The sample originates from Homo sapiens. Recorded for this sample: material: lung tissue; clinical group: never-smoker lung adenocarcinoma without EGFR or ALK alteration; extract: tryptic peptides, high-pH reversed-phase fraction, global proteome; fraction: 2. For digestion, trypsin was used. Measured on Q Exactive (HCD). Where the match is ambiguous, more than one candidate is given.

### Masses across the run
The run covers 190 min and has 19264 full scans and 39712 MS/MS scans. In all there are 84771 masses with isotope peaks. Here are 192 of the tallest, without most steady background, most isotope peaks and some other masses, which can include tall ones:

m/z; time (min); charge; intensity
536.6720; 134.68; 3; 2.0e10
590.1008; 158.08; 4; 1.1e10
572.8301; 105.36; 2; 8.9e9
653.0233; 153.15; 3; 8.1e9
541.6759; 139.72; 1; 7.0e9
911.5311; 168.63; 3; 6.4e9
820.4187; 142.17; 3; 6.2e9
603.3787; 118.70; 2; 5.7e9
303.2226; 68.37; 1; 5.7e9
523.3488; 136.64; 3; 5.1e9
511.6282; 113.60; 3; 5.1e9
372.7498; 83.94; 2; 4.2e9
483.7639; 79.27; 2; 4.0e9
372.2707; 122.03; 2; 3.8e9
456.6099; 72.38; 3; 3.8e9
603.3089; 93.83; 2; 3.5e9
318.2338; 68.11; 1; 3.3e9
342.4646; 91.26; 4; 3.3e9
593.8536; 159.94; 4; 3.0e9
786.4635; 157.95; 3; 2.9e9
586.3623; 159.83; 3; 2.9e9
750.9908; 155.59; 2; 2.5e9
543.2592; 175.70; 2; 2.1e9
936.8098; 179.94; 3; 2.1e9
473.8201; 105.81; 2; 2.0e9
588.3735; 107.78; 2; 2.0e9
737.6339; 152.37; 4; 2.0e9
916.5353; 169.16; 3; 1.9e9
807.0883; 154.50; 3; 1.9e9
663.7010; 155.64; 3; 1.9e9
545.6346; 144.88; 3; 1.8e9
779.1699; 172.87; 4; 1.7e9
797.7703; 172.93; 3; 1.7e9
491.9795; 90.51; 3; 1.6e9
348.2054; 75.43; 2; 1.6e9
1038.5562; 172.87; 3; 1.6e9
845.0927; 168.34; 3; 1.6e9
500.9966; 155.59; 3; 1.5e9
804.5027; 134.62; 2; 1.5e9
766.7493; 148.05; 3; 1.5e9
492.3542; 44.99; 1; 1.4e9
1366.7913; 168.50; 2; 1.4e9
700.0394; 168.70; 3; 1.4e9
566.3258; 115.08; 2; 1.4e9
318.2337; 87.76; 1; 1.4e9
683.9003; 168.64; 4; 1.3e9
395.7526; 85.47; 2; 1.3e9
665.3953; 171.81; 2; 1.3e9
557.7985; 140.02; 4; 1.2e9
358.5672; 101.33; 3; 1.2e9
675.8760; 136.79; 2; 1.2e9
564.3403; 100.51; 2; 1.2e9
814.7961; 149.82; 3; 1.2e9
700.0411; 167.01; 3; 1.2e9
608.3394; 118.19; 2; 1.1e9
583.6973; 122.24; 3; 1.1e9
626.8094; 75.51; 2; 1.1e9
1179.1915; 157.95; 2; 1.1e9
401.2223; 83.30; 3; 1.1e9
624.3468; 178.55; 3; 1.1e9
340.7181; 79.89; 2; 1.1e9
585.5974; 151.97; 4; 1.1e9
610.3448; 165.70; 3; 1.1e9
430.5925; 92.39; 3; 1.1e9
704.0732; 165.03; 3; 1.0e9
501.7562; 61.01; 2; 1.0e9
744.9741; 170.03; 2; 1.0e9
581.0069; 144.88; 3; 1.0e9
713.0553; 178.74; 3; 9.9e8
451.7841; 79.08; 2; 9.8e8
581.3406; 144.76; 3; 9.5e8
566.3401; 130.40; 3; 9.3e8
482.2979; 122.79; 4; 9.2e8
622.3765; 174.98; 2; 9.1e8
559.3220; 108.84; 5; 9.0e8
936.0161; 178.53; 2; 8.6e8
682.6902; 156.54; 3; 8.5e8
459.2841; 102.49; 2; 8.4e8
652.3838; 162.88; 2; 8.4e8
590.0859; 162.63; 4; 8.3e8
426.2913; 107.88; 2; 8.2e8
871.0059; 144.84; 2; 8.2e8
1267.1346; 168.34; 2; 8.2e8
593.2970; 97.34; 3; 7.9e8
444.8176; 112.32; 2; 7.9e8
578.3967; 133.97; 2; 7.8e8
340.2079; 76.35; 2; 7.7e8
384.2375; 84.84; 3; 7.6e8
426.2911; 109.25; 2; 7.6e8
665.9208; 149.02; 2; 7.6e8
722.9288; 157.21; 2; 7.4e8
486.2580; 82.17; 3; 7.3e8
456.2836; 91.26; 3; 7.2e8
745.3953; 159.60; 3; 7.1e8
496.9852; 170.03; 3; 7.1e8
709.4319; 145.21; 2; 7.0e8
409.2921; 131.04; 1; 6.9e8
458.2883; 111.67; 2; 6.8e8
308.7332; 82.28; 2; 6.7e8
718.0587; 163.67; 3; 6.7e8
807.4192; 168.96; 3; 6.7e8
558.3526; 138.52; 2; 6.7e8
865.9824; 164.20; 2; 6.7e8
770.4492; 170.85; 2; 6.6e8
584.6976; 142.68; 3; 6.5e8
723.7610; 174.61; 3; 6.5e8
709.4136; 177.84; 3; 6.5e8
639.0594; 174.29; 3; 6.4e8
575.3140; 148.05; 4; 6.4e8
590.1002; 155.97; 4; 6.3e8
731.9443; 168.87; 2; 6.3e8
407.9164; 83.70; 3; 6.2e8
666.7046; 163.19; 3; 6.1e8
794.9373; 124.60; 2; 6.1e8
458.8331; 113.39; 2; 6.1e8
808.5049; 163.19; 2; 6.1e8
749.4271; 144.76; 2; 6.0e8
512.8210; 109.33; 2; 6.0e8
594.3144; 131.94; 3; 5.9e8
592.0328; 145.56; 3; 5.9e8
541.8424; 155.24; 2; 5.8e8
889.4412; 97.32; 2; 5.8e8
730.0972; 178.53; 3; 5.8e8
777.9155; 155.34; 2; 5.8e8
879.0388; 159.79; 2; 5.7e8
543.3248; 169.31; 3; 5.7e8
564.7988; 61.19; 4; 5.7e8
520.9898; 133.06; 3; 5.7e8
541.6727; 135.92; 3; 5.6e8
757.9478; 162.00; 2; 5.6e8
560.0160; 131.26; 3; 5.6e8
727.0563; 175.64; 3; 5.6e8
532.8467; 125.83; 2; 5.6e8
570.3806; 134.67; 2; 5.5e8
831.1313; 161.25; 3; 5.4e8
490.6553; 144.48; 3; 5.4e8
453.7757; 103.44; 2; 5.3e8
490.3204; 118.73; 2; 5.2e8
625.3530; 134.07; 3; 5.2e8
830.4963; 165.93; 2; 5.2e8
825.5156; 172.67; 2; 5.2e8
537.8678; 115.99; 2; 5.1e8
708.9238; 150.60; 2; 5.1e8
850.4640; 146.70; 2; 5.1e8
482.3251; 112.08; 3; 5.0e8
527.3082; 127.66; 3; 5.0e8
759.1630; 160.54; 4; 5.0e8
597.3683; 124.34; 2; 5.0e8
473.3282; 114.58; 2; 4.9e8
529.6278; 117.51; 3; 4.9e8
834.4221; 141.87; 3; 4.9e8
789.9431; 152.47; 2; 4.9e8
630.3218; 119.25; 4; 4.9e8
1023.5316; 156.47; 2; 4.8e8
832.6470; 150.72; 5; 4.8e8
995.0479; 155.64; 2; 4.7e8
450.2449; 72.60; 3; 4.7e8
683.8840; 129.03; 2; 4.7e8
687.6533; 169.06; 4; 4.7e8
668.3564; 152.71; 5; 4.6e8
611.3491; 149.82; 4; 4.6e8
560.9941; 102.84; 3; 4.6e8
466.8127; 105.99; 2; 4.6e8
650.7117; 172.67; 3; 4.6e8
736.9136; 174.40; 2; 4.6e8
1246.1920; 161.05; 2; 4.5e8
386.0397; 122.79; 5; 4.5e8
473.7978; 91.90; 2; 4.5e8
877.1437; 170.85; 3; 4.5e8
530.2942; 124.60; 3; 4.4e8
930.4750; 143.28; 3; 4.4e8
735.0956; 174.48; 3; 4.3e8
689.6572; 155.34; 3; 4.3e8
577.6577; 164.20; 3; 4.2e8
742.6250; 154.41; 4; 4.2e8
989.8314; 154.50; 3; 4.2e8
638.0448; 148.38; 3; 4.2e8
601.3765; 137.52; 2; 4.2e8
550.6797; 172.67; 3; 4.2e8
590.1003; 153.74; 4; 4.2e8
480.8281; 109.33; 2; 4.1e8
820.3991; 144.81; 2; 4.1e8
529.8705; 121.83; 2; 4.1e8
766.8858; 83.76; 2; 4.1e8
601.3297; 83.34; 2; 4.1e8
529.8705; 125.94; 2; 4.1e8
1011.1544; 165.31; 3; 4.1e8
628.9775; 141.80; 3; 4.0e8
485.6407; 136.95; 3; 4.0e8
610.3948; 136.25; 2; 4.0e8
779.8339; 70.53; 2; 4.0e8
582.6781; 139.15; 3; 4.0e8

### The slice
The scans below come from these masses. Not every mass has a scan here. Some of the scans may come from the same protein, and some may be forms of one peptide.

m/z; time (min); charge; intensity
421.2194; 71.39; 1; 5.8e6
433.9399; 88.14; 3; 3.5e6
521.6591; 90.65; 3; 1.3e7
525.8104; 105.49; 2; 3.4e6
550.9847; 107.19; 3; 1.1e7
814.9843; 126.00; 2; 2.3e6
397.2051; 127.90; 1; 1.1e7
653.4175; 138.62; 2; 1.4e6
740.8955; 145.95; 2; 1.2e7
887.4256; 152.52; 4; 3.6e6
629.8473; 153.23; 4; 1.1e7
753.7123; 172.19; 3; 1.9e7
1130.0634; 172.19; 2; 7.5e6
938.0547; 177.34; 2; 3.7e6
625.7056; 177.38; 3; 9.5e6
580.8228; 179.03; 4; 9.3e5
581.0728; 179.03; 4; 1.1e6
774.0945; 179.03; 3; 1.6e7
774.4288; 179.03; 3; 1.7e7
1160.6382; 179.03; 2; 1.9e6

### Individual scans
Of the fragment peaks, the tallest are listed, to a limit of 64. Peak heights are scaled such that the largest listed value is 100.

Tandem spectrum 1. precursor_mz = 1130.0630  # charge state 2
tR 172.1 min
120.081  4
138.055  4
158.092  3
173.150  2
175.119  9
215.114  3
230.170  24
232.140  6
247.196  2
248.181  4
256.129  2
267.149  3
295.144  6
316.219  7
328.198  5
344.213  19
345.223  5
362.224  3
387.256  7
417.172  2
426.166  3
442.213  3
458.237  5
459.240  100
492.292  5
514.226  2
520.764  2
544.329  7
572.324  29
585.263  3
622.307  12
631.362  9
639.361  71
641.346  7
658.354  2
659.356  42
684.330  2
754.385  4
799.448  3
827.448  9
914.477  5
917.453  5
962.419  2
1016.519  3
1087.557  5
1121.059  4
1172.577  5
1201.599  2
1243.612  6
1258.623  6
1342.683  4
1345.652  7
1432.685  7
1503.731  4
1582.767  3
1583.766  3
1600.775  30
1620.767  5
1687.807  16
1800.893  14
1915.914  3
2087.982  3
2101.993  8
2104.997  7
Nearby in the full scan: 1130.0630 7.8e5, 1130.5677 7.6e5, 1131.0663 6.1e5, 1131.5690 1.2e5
Peak annotations:
175.119  y1 +R
232.140  y2 +G
345.223  y3 +I
492.292  y4 +F
639.361  y5 +F
754.385  y6 +D
917.453  y7 +Y
1016.519  y8 +V
1087.557  y9 +A
1201.599  y10 +N
1258.623  y11 +G
1345.652  y12 +S
1432.685  y13 +S
1503.731  y14 +A
1600.775  y15 +P
1687.807  y16 +S
1800.893  y17 +L
1915.914  y18 +D
344.213  b1 +[TMT6plex]-N
459.240  b2 +D
572.324  b3 +L
659.356  b4 +S
827.448  b6 +PA
914.477  b7 +S
1172.577  b10 +SGN
1243.612  b11 +A
1342.683  b12 +V
1620.767  b14 +YD
158.092  y1-NH3
215.114  y2-NH3
328.198  y3-NH3
1582.767  y15-H2O
442.213  b2-NH3
641.346  b4-H2O
316.219  a1
544.329  a3
631.362  a4
799.448  a6
1121.059  precursor-H2O++
256.129  internal SPA
267.149  internal FF-CO
295.144  internal FF
426.166  internal YDF
514.226  internal PASSGN
120.081  F immonium
230.170  cleaved tag
1583.766  y15-H2O isotope
Best candidate: [TMT6plex]-NDLSPASSGNAVYDFFIGR
P(correct): 0.99
Source protein: Delta(14)-sterol reductase LBR (LBR, Q14739)

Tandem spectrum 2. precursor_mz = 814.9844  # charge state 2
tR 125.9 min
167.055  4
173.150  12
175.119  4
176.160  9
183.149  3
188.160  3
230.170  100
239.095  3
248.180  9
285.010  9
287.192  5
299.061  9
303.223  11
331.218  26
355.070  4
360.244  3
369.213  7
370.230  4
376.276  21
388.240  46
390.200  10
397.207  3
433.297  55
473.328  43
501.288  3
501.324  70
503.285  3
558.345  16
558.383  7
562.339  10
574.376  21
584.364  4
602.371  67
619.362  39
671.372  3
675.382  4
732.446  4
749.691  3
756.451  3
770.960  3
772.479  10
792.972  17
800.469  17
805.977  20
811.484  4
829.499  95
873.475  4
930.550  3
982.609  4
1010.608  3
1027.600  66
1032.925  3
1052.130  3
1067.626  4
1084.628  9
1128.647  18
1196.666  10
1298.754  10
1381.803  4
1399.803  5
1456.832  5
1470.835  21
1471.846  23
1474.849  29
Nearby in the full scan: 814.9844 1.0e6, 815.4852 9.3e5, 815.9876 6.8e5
Peak annotations:
376.276  y1 +K[TMT6plex]
433.297  y2 +G
562.339  y3 +E
619.362  y4 +G
732.446  y5 +L
829.499  y6 +P
930.550  y7 +T
1027.600  y8 +P
1128.647  y9 +T
1298.754  y11 +GI
331.218  b1 +[TMT6plex]-T
388.240  b2 +G
501.324  b3 +I
602.371  b4 +T
800.469  b6 +PT
1010.608  b8 +PL
1067.626  b9 +G
1196.666  b10 +E
811.484  y6-H2O
370.230  b2-H2O
584.364  b4-H2O
303.223  a1
360.244  a2
473.328  a3
574.376  a4
772.479  a6
982.609  a8
805.977  precursor-H2O++
369.213  internal GITP
397.207  internal TPTP
230.170  cleaved tag
Best candidate: [TMT6plex]-TGITPTPLGEGK[TMT6plex]
P(correct): 0.99
Source protein: C-1-tetrahydrofolate synthase, cytoplasmic (MTHFD1, P11586)

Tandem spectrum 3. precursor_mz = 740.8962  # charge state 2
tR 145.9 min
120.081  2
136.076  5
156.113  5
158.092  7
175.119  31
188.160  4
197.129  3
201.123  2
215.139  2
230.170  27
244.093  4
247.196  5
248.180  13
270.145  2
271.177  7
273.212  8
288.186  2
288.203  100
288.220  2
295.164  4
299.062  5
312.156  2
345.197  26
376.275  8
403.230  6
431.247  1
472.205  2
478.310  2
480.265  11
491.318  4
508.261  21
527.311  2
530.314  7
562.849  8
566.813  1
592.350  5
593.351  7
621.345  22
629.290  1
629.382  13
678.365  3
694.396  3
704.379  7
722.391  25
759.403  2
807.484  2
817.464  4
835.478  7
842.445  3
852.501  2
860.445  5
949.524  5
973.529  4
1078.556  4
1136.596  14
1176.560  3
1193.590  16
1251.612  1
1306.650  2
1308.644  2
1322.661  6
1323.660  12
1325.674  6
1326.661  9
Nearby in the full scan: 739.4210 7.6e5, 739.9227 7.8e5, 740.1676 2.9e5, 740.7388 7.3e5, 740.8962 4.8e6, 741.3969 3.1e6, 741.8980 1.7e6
Peak annotations:
175.119  y1 +R
288.203  y2 +L
403.230  y3 +D
759.403  y6 +LNE
860.445  y7 +T
973.529  y8 +L
1136.596  y9 +Y
345.197  b1 +[TMT6plex]-D
508.261  b2 +Y
621.345  b3 +L
722.391  b4 +T
835.478  b5 +L
949.524  b6 +N
1078.556  b7 +E
1193.590  b8 +D
158.092  y1-NH3
271.177  y2-NH3
629.290  y5-NH3
842.445  y7-H2O
704.379  b4-H2O
817.464  b5-H2O
1176.560  b8-NH3
480.265  a2
593.351  a3
694.396  a4
807.484  a5
197.129  internal LT-H2O
215.139  internal LT
244.093  internal NE
472.205  internal LNED
136.076  Y immonium
230.170  cleaved tag
Best candidate: [TMT6plex]-DYLTLNEDLR
P(correct): 0.99
Source protein: HLA class I histocompatibility antigen, alpha chain E (HLA-E, P13747)

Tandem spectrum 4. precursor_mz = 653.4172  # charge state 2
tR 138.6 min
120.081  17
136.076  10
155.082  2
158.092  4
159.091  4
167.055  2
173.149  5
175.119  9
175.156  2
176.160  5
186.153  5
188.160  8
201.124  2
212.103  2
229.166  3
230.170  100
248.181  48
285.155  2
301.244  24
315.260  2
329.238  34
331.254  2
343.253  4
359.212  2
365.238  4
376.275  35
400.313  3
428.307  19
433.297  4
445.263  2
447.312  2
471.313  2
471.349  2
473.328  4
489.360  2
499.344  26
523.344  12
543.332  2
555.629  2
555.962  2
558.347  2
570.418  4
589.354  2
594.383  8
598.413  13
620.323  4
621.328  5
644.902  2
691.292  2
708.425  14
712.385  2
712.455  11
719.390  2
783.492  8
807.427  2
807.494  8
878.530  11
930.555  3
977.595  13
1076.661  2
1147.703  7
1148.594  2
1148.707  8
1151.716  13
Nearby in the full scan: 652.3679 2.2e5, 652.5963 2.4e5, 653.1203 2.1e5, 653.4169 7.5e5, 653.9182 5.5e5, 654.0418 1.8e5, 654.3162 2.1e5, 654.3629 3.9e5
Peak annotations:
376.275  y1 +K[TMT6plex]
523.344  y2 +F
594.383  y3 +A
708.425  y4 +N
807.494  y5 +V
878.530  y6 +A
977.595  y7 +V
329.238  b1 +[TMT6plex]-V
428.307  b2 +V
499.344  b3 +A
598.413  b4 +V
712.455  b5 +N
783.492  b6 +A
930.555  b7 +F
301.244  a1
400.313  a2
471.349  a3
570.418  a4
644.902  precursor-NH3++
285.155  internal AVN
120.081  F immonium
230.170  cleaved tag
Best candidate: [TMT6plex]-VVAVNAFK[TMT6plex]
P(correct): 0.99
Source protein: C-1-tetrahydrofolate synthase, cytoplasmic (MTHFD1, P11586)

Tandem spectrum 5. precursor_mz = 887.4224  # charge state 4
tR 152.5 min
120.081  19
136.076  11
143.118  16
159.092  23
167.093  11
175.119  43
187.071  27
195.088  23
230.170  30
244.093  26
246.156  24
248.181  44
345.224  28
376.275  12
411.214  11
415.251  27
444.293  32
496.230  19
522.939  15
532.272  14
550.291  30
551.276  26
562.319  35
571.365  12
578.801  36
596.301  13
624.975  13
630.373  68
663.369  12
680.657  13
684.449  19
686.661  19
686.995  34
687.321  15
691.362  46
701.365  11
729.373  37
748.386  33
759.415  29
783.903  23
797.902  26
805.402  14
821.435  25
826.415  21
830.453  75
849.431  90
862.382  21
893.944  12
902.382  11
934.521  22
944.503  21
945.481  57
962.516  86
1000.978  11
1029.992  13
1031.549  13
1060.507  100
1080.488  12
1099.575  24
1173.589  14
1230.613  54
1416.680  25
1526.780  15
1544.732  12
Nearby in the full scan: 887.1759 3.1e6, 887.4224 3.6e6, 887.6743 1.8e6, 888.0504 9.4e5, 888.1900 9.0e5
Peak annotations: nothing assigned
Best candidate: unknown

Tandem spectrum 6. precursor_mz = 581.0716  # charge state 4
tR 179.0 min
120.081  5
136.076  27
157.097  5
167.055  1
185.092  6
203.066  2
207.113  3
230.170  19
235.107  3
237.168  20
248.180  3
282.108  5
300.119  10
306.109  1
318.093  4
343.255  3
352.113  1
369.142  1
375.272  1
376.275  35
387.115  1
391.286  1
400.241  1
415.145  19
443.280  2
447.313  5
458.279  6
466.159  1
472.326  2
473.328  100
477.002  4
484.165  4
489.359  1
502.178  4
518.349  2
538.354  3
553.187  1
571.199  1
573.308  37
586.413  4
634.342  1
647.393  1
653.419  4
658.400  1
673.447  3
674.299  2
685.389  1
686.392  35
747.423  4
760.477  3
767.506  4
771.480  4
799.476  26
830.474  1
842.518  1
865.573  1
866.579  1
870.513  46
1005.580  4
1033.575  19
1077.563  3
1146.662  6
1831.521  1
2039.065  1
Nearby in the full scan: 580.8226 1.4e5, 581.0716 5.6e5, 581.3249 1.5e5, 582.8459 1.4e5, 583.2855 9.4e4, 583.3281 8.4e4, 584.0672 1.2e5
Peak annotations:
376.275  y1 +K[TMT6plex]
473.328  y2 +P
237.168  y2++
586.413  y3 +L
673.447  y4 +S
760.477  y5 +S
1077.563  y8 +SDD
343.255  b1 +[TMT6plex]-L
458.279  b2 +D
573.308  b3 +D
686.392  b4 +L
799.476  b5 +L
870.513  b6 +A
1033.575  b7 +Y
1146.662  b8 +L
658.400  a4
771.480  a5
842.518  a6
1005.580  a7
157.097  internal PS-CO
185.092  internal PS
203.066  internal SD
207.113  internal AY-CO
235.107  internal AY
282.108  internal PSD-H2O
300.119  internal PSD
318.093  internal SDD
415.145  internal PSDD
502.178  internal PSDDS
136.076  Y immonium
230.170  cleaved tag
Best candidate: [TMT6plex]-LDDLLAYLPSDDSSLPK[TMT6plex] with an M+1 precursor
P(correct): 0.99
Source protein: Conserved oligomeric Golgi complex subunit 1 (COG1, Q8WTW3)

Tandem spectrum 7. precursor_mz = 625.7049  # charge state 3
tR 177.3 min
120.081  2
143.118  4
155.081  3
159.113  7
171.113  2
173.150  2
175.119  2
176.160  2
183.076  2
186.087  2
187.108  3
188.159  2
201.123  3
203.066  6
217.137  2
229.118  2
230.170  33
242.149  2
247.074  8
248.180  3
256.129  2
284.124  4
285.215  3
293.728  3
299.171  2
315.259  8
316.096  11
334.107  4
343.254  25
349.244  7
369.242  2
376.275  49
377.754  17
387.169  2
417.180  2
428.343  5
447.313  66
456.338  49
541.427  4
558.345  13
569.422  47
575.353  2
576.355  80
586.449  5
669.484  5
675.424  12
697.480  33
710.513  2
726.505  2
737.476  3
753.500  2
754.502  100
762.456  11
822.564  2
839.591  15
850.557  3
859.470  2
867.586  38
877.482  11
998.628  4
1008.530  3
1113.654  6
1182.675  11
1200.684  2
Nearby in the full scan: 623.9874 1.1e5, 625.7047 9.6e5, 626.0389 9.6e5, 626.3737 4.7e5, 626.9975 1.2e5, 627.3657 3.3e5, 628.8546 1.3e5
Peak annotations:
376.275  y1 +K[TMT6plex]
447.313  y2 +A
576.355  y3 +E
675.424  y4 +V
762.456  y5 +S
877.482  y6 +D
1008.530  y7 +M
343.254  b1 +[TMT6plex]-L
456.338  b2 +L
569.422  b3 +L
697.480  b4 +Q
754.502  b5 +G
867.586  b6 +L
998.628  b7 +M
1113.654  b8 +D
1200.684  b9 +S
558.345  y3-H2O
859.470  y6-H2O
737.476  b5-NH3
850.557  b6-NH3
1182.675  b9-H2O
315.259  a1
428.343  a2
541.427  a3
669.484  a4
726.505  a5
839.591  a6
143.118  internal GL-CO
159.113  internal SV-CO
171.113  internal GL
186.087  internal QG
187.108  internal SV
201.123  internal VE-CO
203.066  internal DS
229.118  internal VE
242.149  internal LQ
247.074  internal MD
299.171  internal LQG
316.096  internal MDS-H2O
334.107  internal MDS
417.180  internal GLMD
230.170  cleaved tag
Best candidate: [TMT6plex]-LLLQGLMDSVEAK[TMT6plex]
P(correct): 0.99
Source protein: Proteasome adapter and scaffold protein ECM29 (ECPAS, Q5VYK3)

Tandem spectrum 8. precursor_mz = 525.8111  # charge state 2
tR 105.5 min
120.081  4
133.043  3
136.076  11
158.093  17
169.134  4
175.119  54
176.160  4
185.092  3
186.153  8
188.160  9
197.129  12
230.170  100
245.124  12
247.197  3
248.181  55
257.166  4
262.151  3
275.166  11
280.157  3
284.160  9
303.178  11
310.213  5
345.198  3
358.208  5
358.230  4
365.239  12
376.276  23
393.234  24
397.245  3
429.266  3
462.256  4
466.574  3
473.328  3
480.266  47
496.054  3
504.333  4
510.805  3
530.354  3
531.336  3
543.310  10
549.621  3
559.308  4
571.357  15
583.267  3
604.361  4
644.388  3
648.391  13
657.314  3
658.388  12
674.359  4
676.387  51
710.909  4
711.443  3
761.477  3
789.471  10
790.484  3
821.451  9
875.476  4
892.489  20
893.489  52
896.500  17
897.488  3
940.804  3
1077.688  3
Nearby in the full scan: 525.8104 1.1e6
Peak annotations:
175.119  y1 +R
262.151  y2 +S
571.357  y5 +PVL
658.388  y6 +S
393.234  b1 +[TMT6plex]-Y
480.266  b2 +S
676.387  b4 +PV
789.471  b5 +L
158.093  y1-NH3
245.124  y2-NH3
358.208  y3-NH3
462.256  b2-H2O
559.308  b3-H2O
365.239  a1
648.391  a4
761.477  a5
284.160  internal SPV
310.213  internal PVL
397.245  internal SPVL
136.076  Y immonium
230.170  cleaved tag
Best candidate: [TMT6plex]-YSPVLSR
P(correct): 0.95
Source protein: Conserved oligomeric Golgi complex subunit 1 (COG1, Q8WTW3)

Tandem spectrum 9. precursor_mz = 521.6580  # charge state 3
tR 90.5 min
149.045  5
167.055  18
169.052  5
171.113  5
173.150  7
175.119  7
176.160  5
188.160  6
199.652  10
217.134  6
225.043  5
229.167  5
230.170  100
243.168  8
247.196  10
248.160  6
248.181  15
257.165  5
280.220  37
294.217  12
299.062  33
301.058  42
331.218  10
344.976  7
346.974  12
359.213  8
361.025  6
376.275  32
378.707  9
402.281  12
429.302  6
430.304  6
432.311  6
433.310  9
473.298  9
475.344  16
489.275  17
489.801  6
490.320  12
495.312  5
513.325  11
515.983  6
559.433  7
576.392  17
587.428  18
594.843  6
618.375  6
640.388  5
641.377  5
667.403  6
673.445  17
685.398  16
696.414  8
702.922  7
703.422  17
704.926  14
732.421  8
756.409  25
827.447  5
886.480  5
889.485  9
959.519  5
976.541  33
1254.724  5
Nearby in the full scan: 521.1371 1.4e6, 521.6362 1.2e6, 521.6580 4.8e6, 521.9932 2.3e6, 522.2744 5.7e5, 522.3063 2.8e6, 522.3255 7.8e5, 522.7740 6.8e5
Peak annotations:
376.275  y1 +K[TMT6plex]
490.320  y2 +N
618.375  y3 +Q
732.421  y4 +N
976.541  y6 +PF
587.428  b1 +[TMT6plex]-K[TMT6plex]
294.217  b1++
473.298  b4++ +PFN
959.519  y6-NH3
559.433  a1
515.983  precursor-NH3+++
230.170  cleaved tag
Best candidate: [TMT6plex]-K[TMT6plex]PFNQNK[TMT6plex]
P(correct): 0.99
Source protein: Receptor-type tyrosine-protein phosphatase C (PTPRC, P08575)

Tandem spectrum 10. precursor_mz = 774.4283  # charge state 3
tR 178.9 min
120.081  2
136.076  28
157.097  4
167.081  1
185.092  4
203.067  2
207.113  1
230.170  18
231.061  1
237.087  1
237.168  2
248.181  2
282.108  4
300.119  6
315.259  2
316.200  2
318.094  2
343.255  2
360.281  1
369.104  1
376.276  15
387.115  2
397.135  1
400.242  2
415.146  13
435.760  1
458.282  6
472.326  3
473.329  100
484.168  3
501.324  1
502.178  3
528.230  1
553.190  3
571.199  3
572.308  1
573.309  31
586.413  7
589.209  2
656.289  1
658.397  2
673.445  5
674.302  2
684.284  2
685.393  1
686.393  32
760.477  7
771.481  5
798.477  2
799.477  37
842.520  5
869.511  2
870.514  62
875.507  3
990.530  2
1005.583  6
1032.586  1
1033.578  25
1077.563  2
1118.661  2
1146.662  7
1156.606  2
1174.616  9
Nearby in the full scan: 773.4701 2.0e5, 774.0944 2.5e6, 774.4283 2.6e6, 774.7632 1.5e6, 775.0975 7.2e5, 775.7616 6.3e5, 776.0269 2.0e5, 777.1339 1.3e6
Peak annotations:
376.276  y1 +K[TMT6plex]
473.329  y2 +P
237.168  y2++
586.413  y3 +L
673.445  y4 +S
760.477  y5 +S
875.507  y6 +D
990.530  y7 +D
1077.563  y8 +S
1174.616  y9 +P
343.255  b1 +[TMT6plex]-L
458.282  b2 +D
573.309  b3 +D
686.393  b4 +L
799.477  b5 +L
870.514  b6 +A
1033.578  b7 +Y
1146.662  b8 +L
1156.606  y9-H2O
315.259  a1
658.397  a4
771.481  a5
842.520  a6
1005.583  a7
1118.661  a8
157.097  internal PS-CO
167.081  internal PS-H2O
185.092  internal PS
203.067  internal SD
231.061  internal DD
282.108  internal PSD-H2O
300.119  internal PSD
318.094  internal SDD
415.146  internal PSDD
502.178  internal PSDDS
589.209  internal PSDDSS
136.076  Y immonium
230.170  cleaved tag
Best candidate: [TMT6plex]-LDDLLAYLPSDDSSLPK[TMT6plex] with an M+1 precursor
P(correct): 0.99
Source protein: Conserved oligomeric Golgi complex subunit 1 (COG1, Q8WTW3)

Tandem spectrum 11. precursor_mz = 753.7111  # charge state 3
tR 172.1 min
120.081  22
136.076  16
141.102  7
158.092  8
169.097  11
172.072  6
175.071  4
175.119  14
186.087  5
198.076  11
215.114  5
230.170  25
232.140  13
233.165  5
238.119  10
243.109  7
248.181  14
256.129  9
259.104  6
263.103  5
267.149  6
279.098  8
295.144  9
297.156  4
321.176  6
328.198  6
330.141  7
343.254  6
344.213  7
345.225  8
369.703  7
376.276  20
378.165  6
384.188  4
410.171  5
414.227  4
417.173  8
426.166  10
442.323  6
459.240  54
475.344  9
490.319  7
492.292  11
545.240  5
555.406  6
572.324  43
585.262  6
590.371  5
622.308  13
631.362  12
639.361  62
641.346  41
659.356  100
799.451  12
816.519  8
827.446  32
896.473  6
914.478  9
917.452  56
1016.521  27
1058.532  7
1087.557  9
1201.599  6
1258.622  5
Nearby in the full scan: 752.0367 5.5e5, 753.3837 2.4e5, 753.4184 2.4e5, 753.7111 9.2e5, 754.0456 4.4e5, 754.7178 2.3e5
Same neutral mass as scan 1, at another charge and at about the same time. Recurring here: that scan's y3, y4, y5, y7, y8, y9, y10 and y11.
Peak annotations:
175.119  y1 +R
232.140  y2 +G
345.225  y3 +I
492.292  y4 +F
639.361  y5 +F
917.452  y7 +YD
1016.521  y8 +V
1087.557  y9 +A
1201.599  y10 +N
1258.622  y11 +G
344.213  b1 +[TMT6plex]-N
459.240  b2 +D
572.324  b3 +L
659.356  b4 +S
827.446  b6 +PA
914.478  b7 +S
1058.532  b9 +SG
158.092  y1-NH3
215.114  y2-NH3
328.198  y3-NH3
641.346  b4-H2O
896.473  b7-H2O
631.362  a4
799.451  a6
141.102  internal PA-CO
169.097  internal PA
172.072  internal GN
175.071  internal SS
186.087  internal NA
238.119  internal SPA-H2O
243.109  internal GNA
256.129  internal SPA
259.104  internal SGN
263.103  internal DF
267.149  internal FF-CO
279.098  internal YD
295.144  internal FF
330.141  internal SGNA
378.165  internal VYD
410.171  internal DFF
426.166  internal YDF
120.081  F immonium
136.076  Y immonium
230.170  cleaved tag
Best candidate: [TMT6plex]-NDLSPASSGNAVYDFFIGR
P(correct): 0.99
Source protein: Delta(14)-sterol reductase LBR (LBR, Q14739)

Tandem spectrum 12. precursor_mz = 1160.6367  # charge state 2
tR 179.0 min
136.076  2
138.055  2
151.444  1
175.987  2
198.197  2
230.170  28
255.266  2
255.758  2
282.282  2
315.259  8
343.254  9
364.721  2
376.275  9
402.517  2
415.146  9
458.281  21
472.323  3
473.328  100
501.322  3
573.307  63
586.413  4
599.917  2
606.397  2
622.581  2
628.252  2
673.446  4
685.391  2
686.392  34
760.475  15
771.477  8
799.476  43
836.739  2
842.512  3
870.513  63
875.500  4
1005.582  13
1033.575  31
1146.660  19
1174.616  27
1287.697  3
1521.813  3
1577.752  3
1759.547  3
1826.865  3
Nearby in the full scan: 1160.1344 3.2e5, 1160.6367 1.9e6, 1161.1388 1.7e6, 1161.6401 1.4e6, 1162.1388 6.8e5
Peak annotations:
376.275  y1 +K[TMT6plex]
473.328  y2 +P
586.413  y3 +L
673.446  y4 +S
760.475  y5 +S
875.500  y6 +D
1174.616  y9 +PSD
1287.697  y10 +L
1521.813  y12 +AY
343.254  b1 +[TMT6plex]-L
458.281  b2 +D
573.307  b3 +D
686.392  b4 +L
799.476  b5 +L
870.513  b6 +A
1033.575  b7 +Y
1146.660  b8 +L
315.259  a1
771.477  a5
842.512  a6
1005.582  a7
415.146  internal PSDD
136.076  Y immonium
230.170  cleaved tag
Best candidate: [TMT6plex]-LDDLLAYLPSDDSSLPK[TMT6plex]
P(correct): 0.99
Source protein: Conserved oligomeric Golgi complex subunit 1 (COG1, Q8WTW3)

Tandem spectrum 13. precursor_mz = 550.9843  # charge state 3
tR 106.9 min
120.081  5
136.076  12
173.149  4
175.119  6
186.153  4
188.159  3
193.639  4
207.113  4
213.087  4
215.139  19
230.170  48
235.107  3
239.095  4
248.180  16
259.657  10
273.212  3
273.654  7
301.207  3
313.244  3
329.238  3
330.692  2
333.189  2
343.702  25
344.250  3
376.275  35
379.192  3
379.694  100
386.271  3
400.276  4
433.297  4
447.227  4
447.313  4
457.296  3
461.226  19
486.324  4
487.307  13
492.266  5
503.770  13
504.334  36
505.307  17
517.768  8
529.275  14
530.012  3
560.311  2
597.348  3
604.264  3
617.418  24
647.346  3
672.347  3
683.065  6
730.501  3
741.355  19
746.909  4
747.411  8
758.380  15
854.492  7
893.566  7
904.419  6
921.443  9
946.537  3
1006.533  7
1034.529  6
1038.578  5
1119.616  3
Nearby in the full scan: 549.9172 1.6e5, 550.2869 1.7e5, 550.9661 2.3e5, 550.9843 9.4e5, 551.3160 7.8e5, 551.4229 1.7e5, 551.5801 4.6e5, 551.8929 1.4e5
Peak annotations:
376.275  y1 +K[TMT6plex]
504.334  y2 +Q
617.418  y3 +I
730.501  y4 +I
893.566  y5 +Y
386.271  b1 +[TMT6plex]-R
193.639  b1++
273.654  b2++ +C[Carbamidomethyl]
758.380  b4 +PD
379.694  b4++
921.443  b5 +Y
461.226  b5++
1034.529  b6 +I
517.768  b6++
486.324  y2-H2O
487.307  y2-NH3
529.275  b2-NH3
741.355  b4-NH3
904.419  b5-NH3
1006.533  a6
213.087  internal PD
136.076  Y immonium
230.170  cleaved tag
Best candidate: [TMT6plex]-RC[Carbamidomethyl]PDYIIQK[TMT6plex]
P(correct): 0.99
Source protein: Receptor-type tyrosine-protein phosphatase C (PTPRC, P08575)

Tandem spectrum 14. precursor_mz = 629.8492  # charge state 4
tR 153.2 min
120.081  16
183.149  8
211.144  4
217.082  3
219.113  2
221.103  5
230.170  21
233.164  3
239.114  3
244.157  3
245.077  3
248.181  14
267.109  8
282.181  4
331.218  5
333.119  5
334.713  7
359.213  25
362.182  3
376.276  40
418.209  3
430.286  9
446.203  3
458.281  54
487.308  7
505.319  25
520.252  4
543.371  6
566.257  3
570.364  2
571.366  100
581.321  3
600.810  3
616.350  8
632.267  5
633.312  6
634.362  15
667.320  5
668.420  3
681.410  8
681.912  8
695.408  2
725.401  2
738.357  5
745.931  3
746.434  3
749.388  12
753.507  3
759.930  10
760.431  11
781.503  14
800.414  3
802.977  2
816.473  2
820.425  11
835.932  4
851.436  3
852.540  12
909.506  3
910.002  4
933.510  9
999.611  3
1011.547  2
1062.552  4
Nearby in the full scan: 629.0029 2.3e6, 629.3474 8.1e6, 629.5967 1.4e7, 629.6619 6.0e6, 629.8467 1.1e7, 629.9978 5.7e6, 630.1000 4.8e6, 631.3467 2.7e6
Peak annotations:
376.276  y1 +K[TMT6plex]
505.319  y2 +E
634.362  y3 +E
749.388  y4 +D
820.425  y5 +A
933.510  y6 +I
1062.552  y7 +E
359.213  b1 +[TMT6plex]-E
458.281  b2 +V
571.366  b3 +L
668.420  b4 +P
781.503  b5 +L
852.540  b6 +A
999.611  b7 +F
487.308  y2-H2O
244.157  y2-H2O++
616.350  y3-H2O
331.218  a1
430.286  a2
543.371  a3
753.507  a5
183.149  internal LP-CO
211.144  internal LP
217.082  internal DE-CO
219.113  internal AF
239.114  internal HE-CO
245.077  internal DE
267.109  internal HE
282.181  internal PLA
120.081  F immonium
230.170  cleaved tag
Best candidate: [TMT6plex]-EVLPLAFLGM[Oxidation]HEIADEEK[TMT6plex] with an M+1 precursor
P(correct): 0.90
Source protein: Proteasome adapter and scaffold protein ECM29 (ECPAS, Q5VYK3)

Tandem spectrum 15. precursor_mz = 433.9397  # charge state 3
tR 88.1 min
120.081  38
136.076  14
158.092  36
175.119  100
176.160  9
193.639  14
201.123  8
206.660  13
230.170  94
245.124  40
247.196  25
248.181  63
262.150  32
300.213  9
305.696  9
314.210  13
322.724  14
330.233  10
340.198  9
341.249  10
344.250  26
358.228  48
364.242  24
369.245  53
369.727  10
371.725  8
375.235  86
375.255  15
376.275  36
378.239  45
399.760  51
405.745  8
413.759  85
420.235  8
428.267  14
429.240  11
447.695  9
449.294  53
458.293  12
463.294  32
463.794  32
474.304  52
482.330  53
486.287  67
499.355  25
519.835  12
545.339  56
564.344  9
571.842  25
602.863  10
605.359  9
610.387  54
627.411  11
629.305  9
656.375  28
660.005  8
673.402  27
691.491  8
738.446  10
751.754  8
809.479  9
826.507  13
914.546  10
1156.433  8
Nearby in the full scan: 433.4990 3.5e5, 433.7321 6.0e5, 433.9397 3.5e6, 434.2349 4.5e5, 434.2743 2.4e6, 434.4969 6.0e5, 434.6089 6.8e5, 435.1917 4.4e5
Peak annotations:
175.119  y1 +R
262.150  y2 +S
375.235  y3 +L
474.304  y4 +V
545.339  y5 +A
673.402  y6 +Q
914.546  y8 +LQ
193.639  b1++ +[TMT6plex]-R
499.355  b2 +L
627.411  b3 +Q
314.210  b3++
378.239  b4++ +Q
826.507  b5 +A
413.759  b5++
463.294  b6++ +V
519.835  b7++ +L
158.092  y1-NH3
245.124  y2-NH3
656.375  y6-NH3
482.330  b2-NH3
610.387  b3-NH3
305.696  b3-NH3++
738.446  b4-NH3
369.727  b4-NH3++
809.479  b5-NH3
428.267  precursor-NH3+++
201.123  internal LS
230.170  cleaved tag
463.794  b6++ isotope
Best candidate: [TMT6plex]-RLQQAVLSR
P(correct): 0.99
Source protein: BRISC complex subunit Abraxas 2 (ABRAXAS2, Q15018)

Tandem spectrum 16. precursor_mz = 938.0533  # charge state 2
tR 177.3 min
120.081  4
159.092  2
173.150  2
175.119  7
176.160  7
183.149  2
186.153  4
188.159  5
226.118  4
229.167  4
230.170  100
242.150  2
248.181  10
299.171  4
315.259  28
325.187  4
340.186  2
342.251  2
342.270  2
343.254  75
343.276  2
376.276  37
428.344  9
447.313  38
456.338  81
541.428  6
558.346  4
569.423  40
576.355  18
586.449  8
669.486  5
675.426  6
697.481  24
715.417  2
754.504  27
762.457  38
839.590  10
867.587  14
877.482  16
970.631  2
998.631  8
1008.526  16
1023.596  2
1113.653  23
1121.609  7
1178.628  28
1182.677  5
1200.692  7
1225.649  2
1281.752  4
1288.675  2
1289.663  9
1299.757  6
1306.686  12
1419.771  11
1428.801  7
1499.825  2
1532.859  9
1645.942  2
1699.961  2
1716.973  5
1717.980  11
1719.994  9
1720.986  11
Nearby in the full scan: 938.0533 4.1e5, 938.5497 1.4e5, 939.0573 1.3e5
Same neutral mass as scan 7, at another charge and at about the same time. Shared peaks include scan 7's b9, y1, y2, y3, y4, y5, y6 and y7.
Peak annotations:
376.276  y1 +K[TMT6plex]
447.313  y2 +A
576.355  y3 +E
675.426  y4 +V
762.457  y5 +S
877.482  y6 +D
1008.526  y7 +M
1121.609  y8 +L
1178.628  y9 +G
1306.686  y10 +Q
1419.771  y11 +L
1532.859  y12 +L
343.254  b1 +[TMT6plex]-L
456.338  b2 +L
569.423  b3 +L
697.481  b4 +Q
754.504  b5 +G
867.587  b6 +L
998.631  b7 +M
1113.653  b8 +D
1200.692  b9 +S
1299.757  b10 +V
1428.801  b11 +E
1499.825  b12 +A
558.346  y3-H2O
1288.675  y10-H2O
1289.663  y10-NH3
1182.677  b9-H2O
1281.752  b10-H2O
315.259  a1
428.344  a2
541.428  a3
669.486  a4
839.590  a6
970.631  a7
242.150  internal LQ
299.171  internal LQG
230.170  cleaved tag
Best candidate: [TMT6plex]-LLLQGLMDSVEAK[TMT6plex]
P(correct): 0.99
Source protein: Proteasome adapter and scaffold protein ECM29 (ECPAS, Q5VYK3)

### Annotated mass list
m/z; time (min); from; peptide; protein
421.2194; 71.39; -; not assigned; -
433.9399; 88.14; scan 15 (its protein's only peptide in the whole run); [TMT6plex]-RLQQAVLSR; ABRAXAS2 (rests on one peptide)
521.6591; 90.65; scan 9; [TMT6plex]-K[TMT6plex]PFNQNK[TMT6plex]; PTPRC
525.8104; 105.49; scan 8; [TMT6plex]-YSPVLSR; COG1
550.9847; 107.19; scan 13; [TMT6plex]-RC[Carbamidomethyl]PDYIIQK[TMT6plex]; PTPRC
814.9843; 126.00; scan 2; [TMT6plex]-TGITPTPLGEGK[TMT6plex]; MTHFD1
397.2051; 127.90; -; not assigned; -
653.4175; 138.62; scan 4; [TMT6plex]-VVAVNAFK[TMT6plex]; MTHFD1
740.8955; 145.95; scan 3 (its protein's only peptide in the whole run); [TMT6plex]-DYLTLNEDLR; HLA-E (rests on one peptide)
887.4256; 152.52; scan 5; not assigned; -
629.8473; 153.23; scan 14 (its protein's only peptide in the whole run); [TMT6plex]-EVLPLAFLGM[Oxidation]HEIADEEK[TMT6plex] with an M+1 precursor; ECPAS (rests on one peptide)
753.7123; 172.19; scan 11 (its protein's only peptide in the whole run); [TMT6plex]-NDLSPASSGNAVYDFFIGR; LBR (rests on one peptide)
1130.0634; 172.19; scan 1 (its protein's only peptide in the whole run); [TMT6plex]-NDLSPASSGNAVYDFFIGR; LBR (rests on one peptide)
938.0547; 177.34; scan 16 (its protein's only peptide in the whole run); [TMT6plex]-LLLQGLMDSVEAK[TMT6plex]; ECPAS (rests on one peptide)
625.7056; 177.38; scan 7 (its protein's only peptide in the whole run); [TMT6plex]-LLLQGLMDSVEAK[TMT6plex]; ECPAS (rests on one peptide)
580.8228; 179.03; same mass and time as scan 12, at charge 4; [TMT6plex]-LDDLLAYLPSDDSSLPK[TMT6plex]; COG1
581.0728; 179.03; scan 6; [TMT6plex]-LDDLLAYLPSDDSSLPK[TMT6plex] with an M+1 precursor; COG1
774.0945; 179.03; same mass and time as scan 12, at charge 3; [TMT6plex]-LDDLLAYLPSDDSSLPK[TMT6plex]; COG1
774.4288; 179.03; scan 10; [TMT6plex]-LDDLLAYLPSDDSSLPK[TMT6plex] with an M+1 precursor; COG1
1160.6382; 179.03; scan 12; [TMT6plex]-LDDLLAYLPSDDSSLPK[TMT6plex]; COG1

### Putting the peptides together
- Scans 2 and 4: 2 peptides of C-1-tetrahydrofolate synthase, cytoplasmic (MTHFD1, P11586). These scans cover residues 375-386 and 753-760 of its 935 residues.
- Scans 6, 8, 10 and 12: 2 peptides of Conserved oligomeric Golgi complex subunit 1 (COG1, Q8WTW3). These scans cover residues 166-172 and 529-545 of its 980 residues.
- Scans 7, 14 and 16: 2 peptides of Proteasome adapter and scaffold protein ECM29 (ECPAS, Q5VYK3). These scans cover residues 880-892 and 1480-1497 of its 1845 residues.
- Scans 9 and 13: 2 peptides of Receptor-type tyrosine-protein phosphatase C (PTPRC, P08575). These scans cover residues 674-680 and 788-796 of its 1306 residues.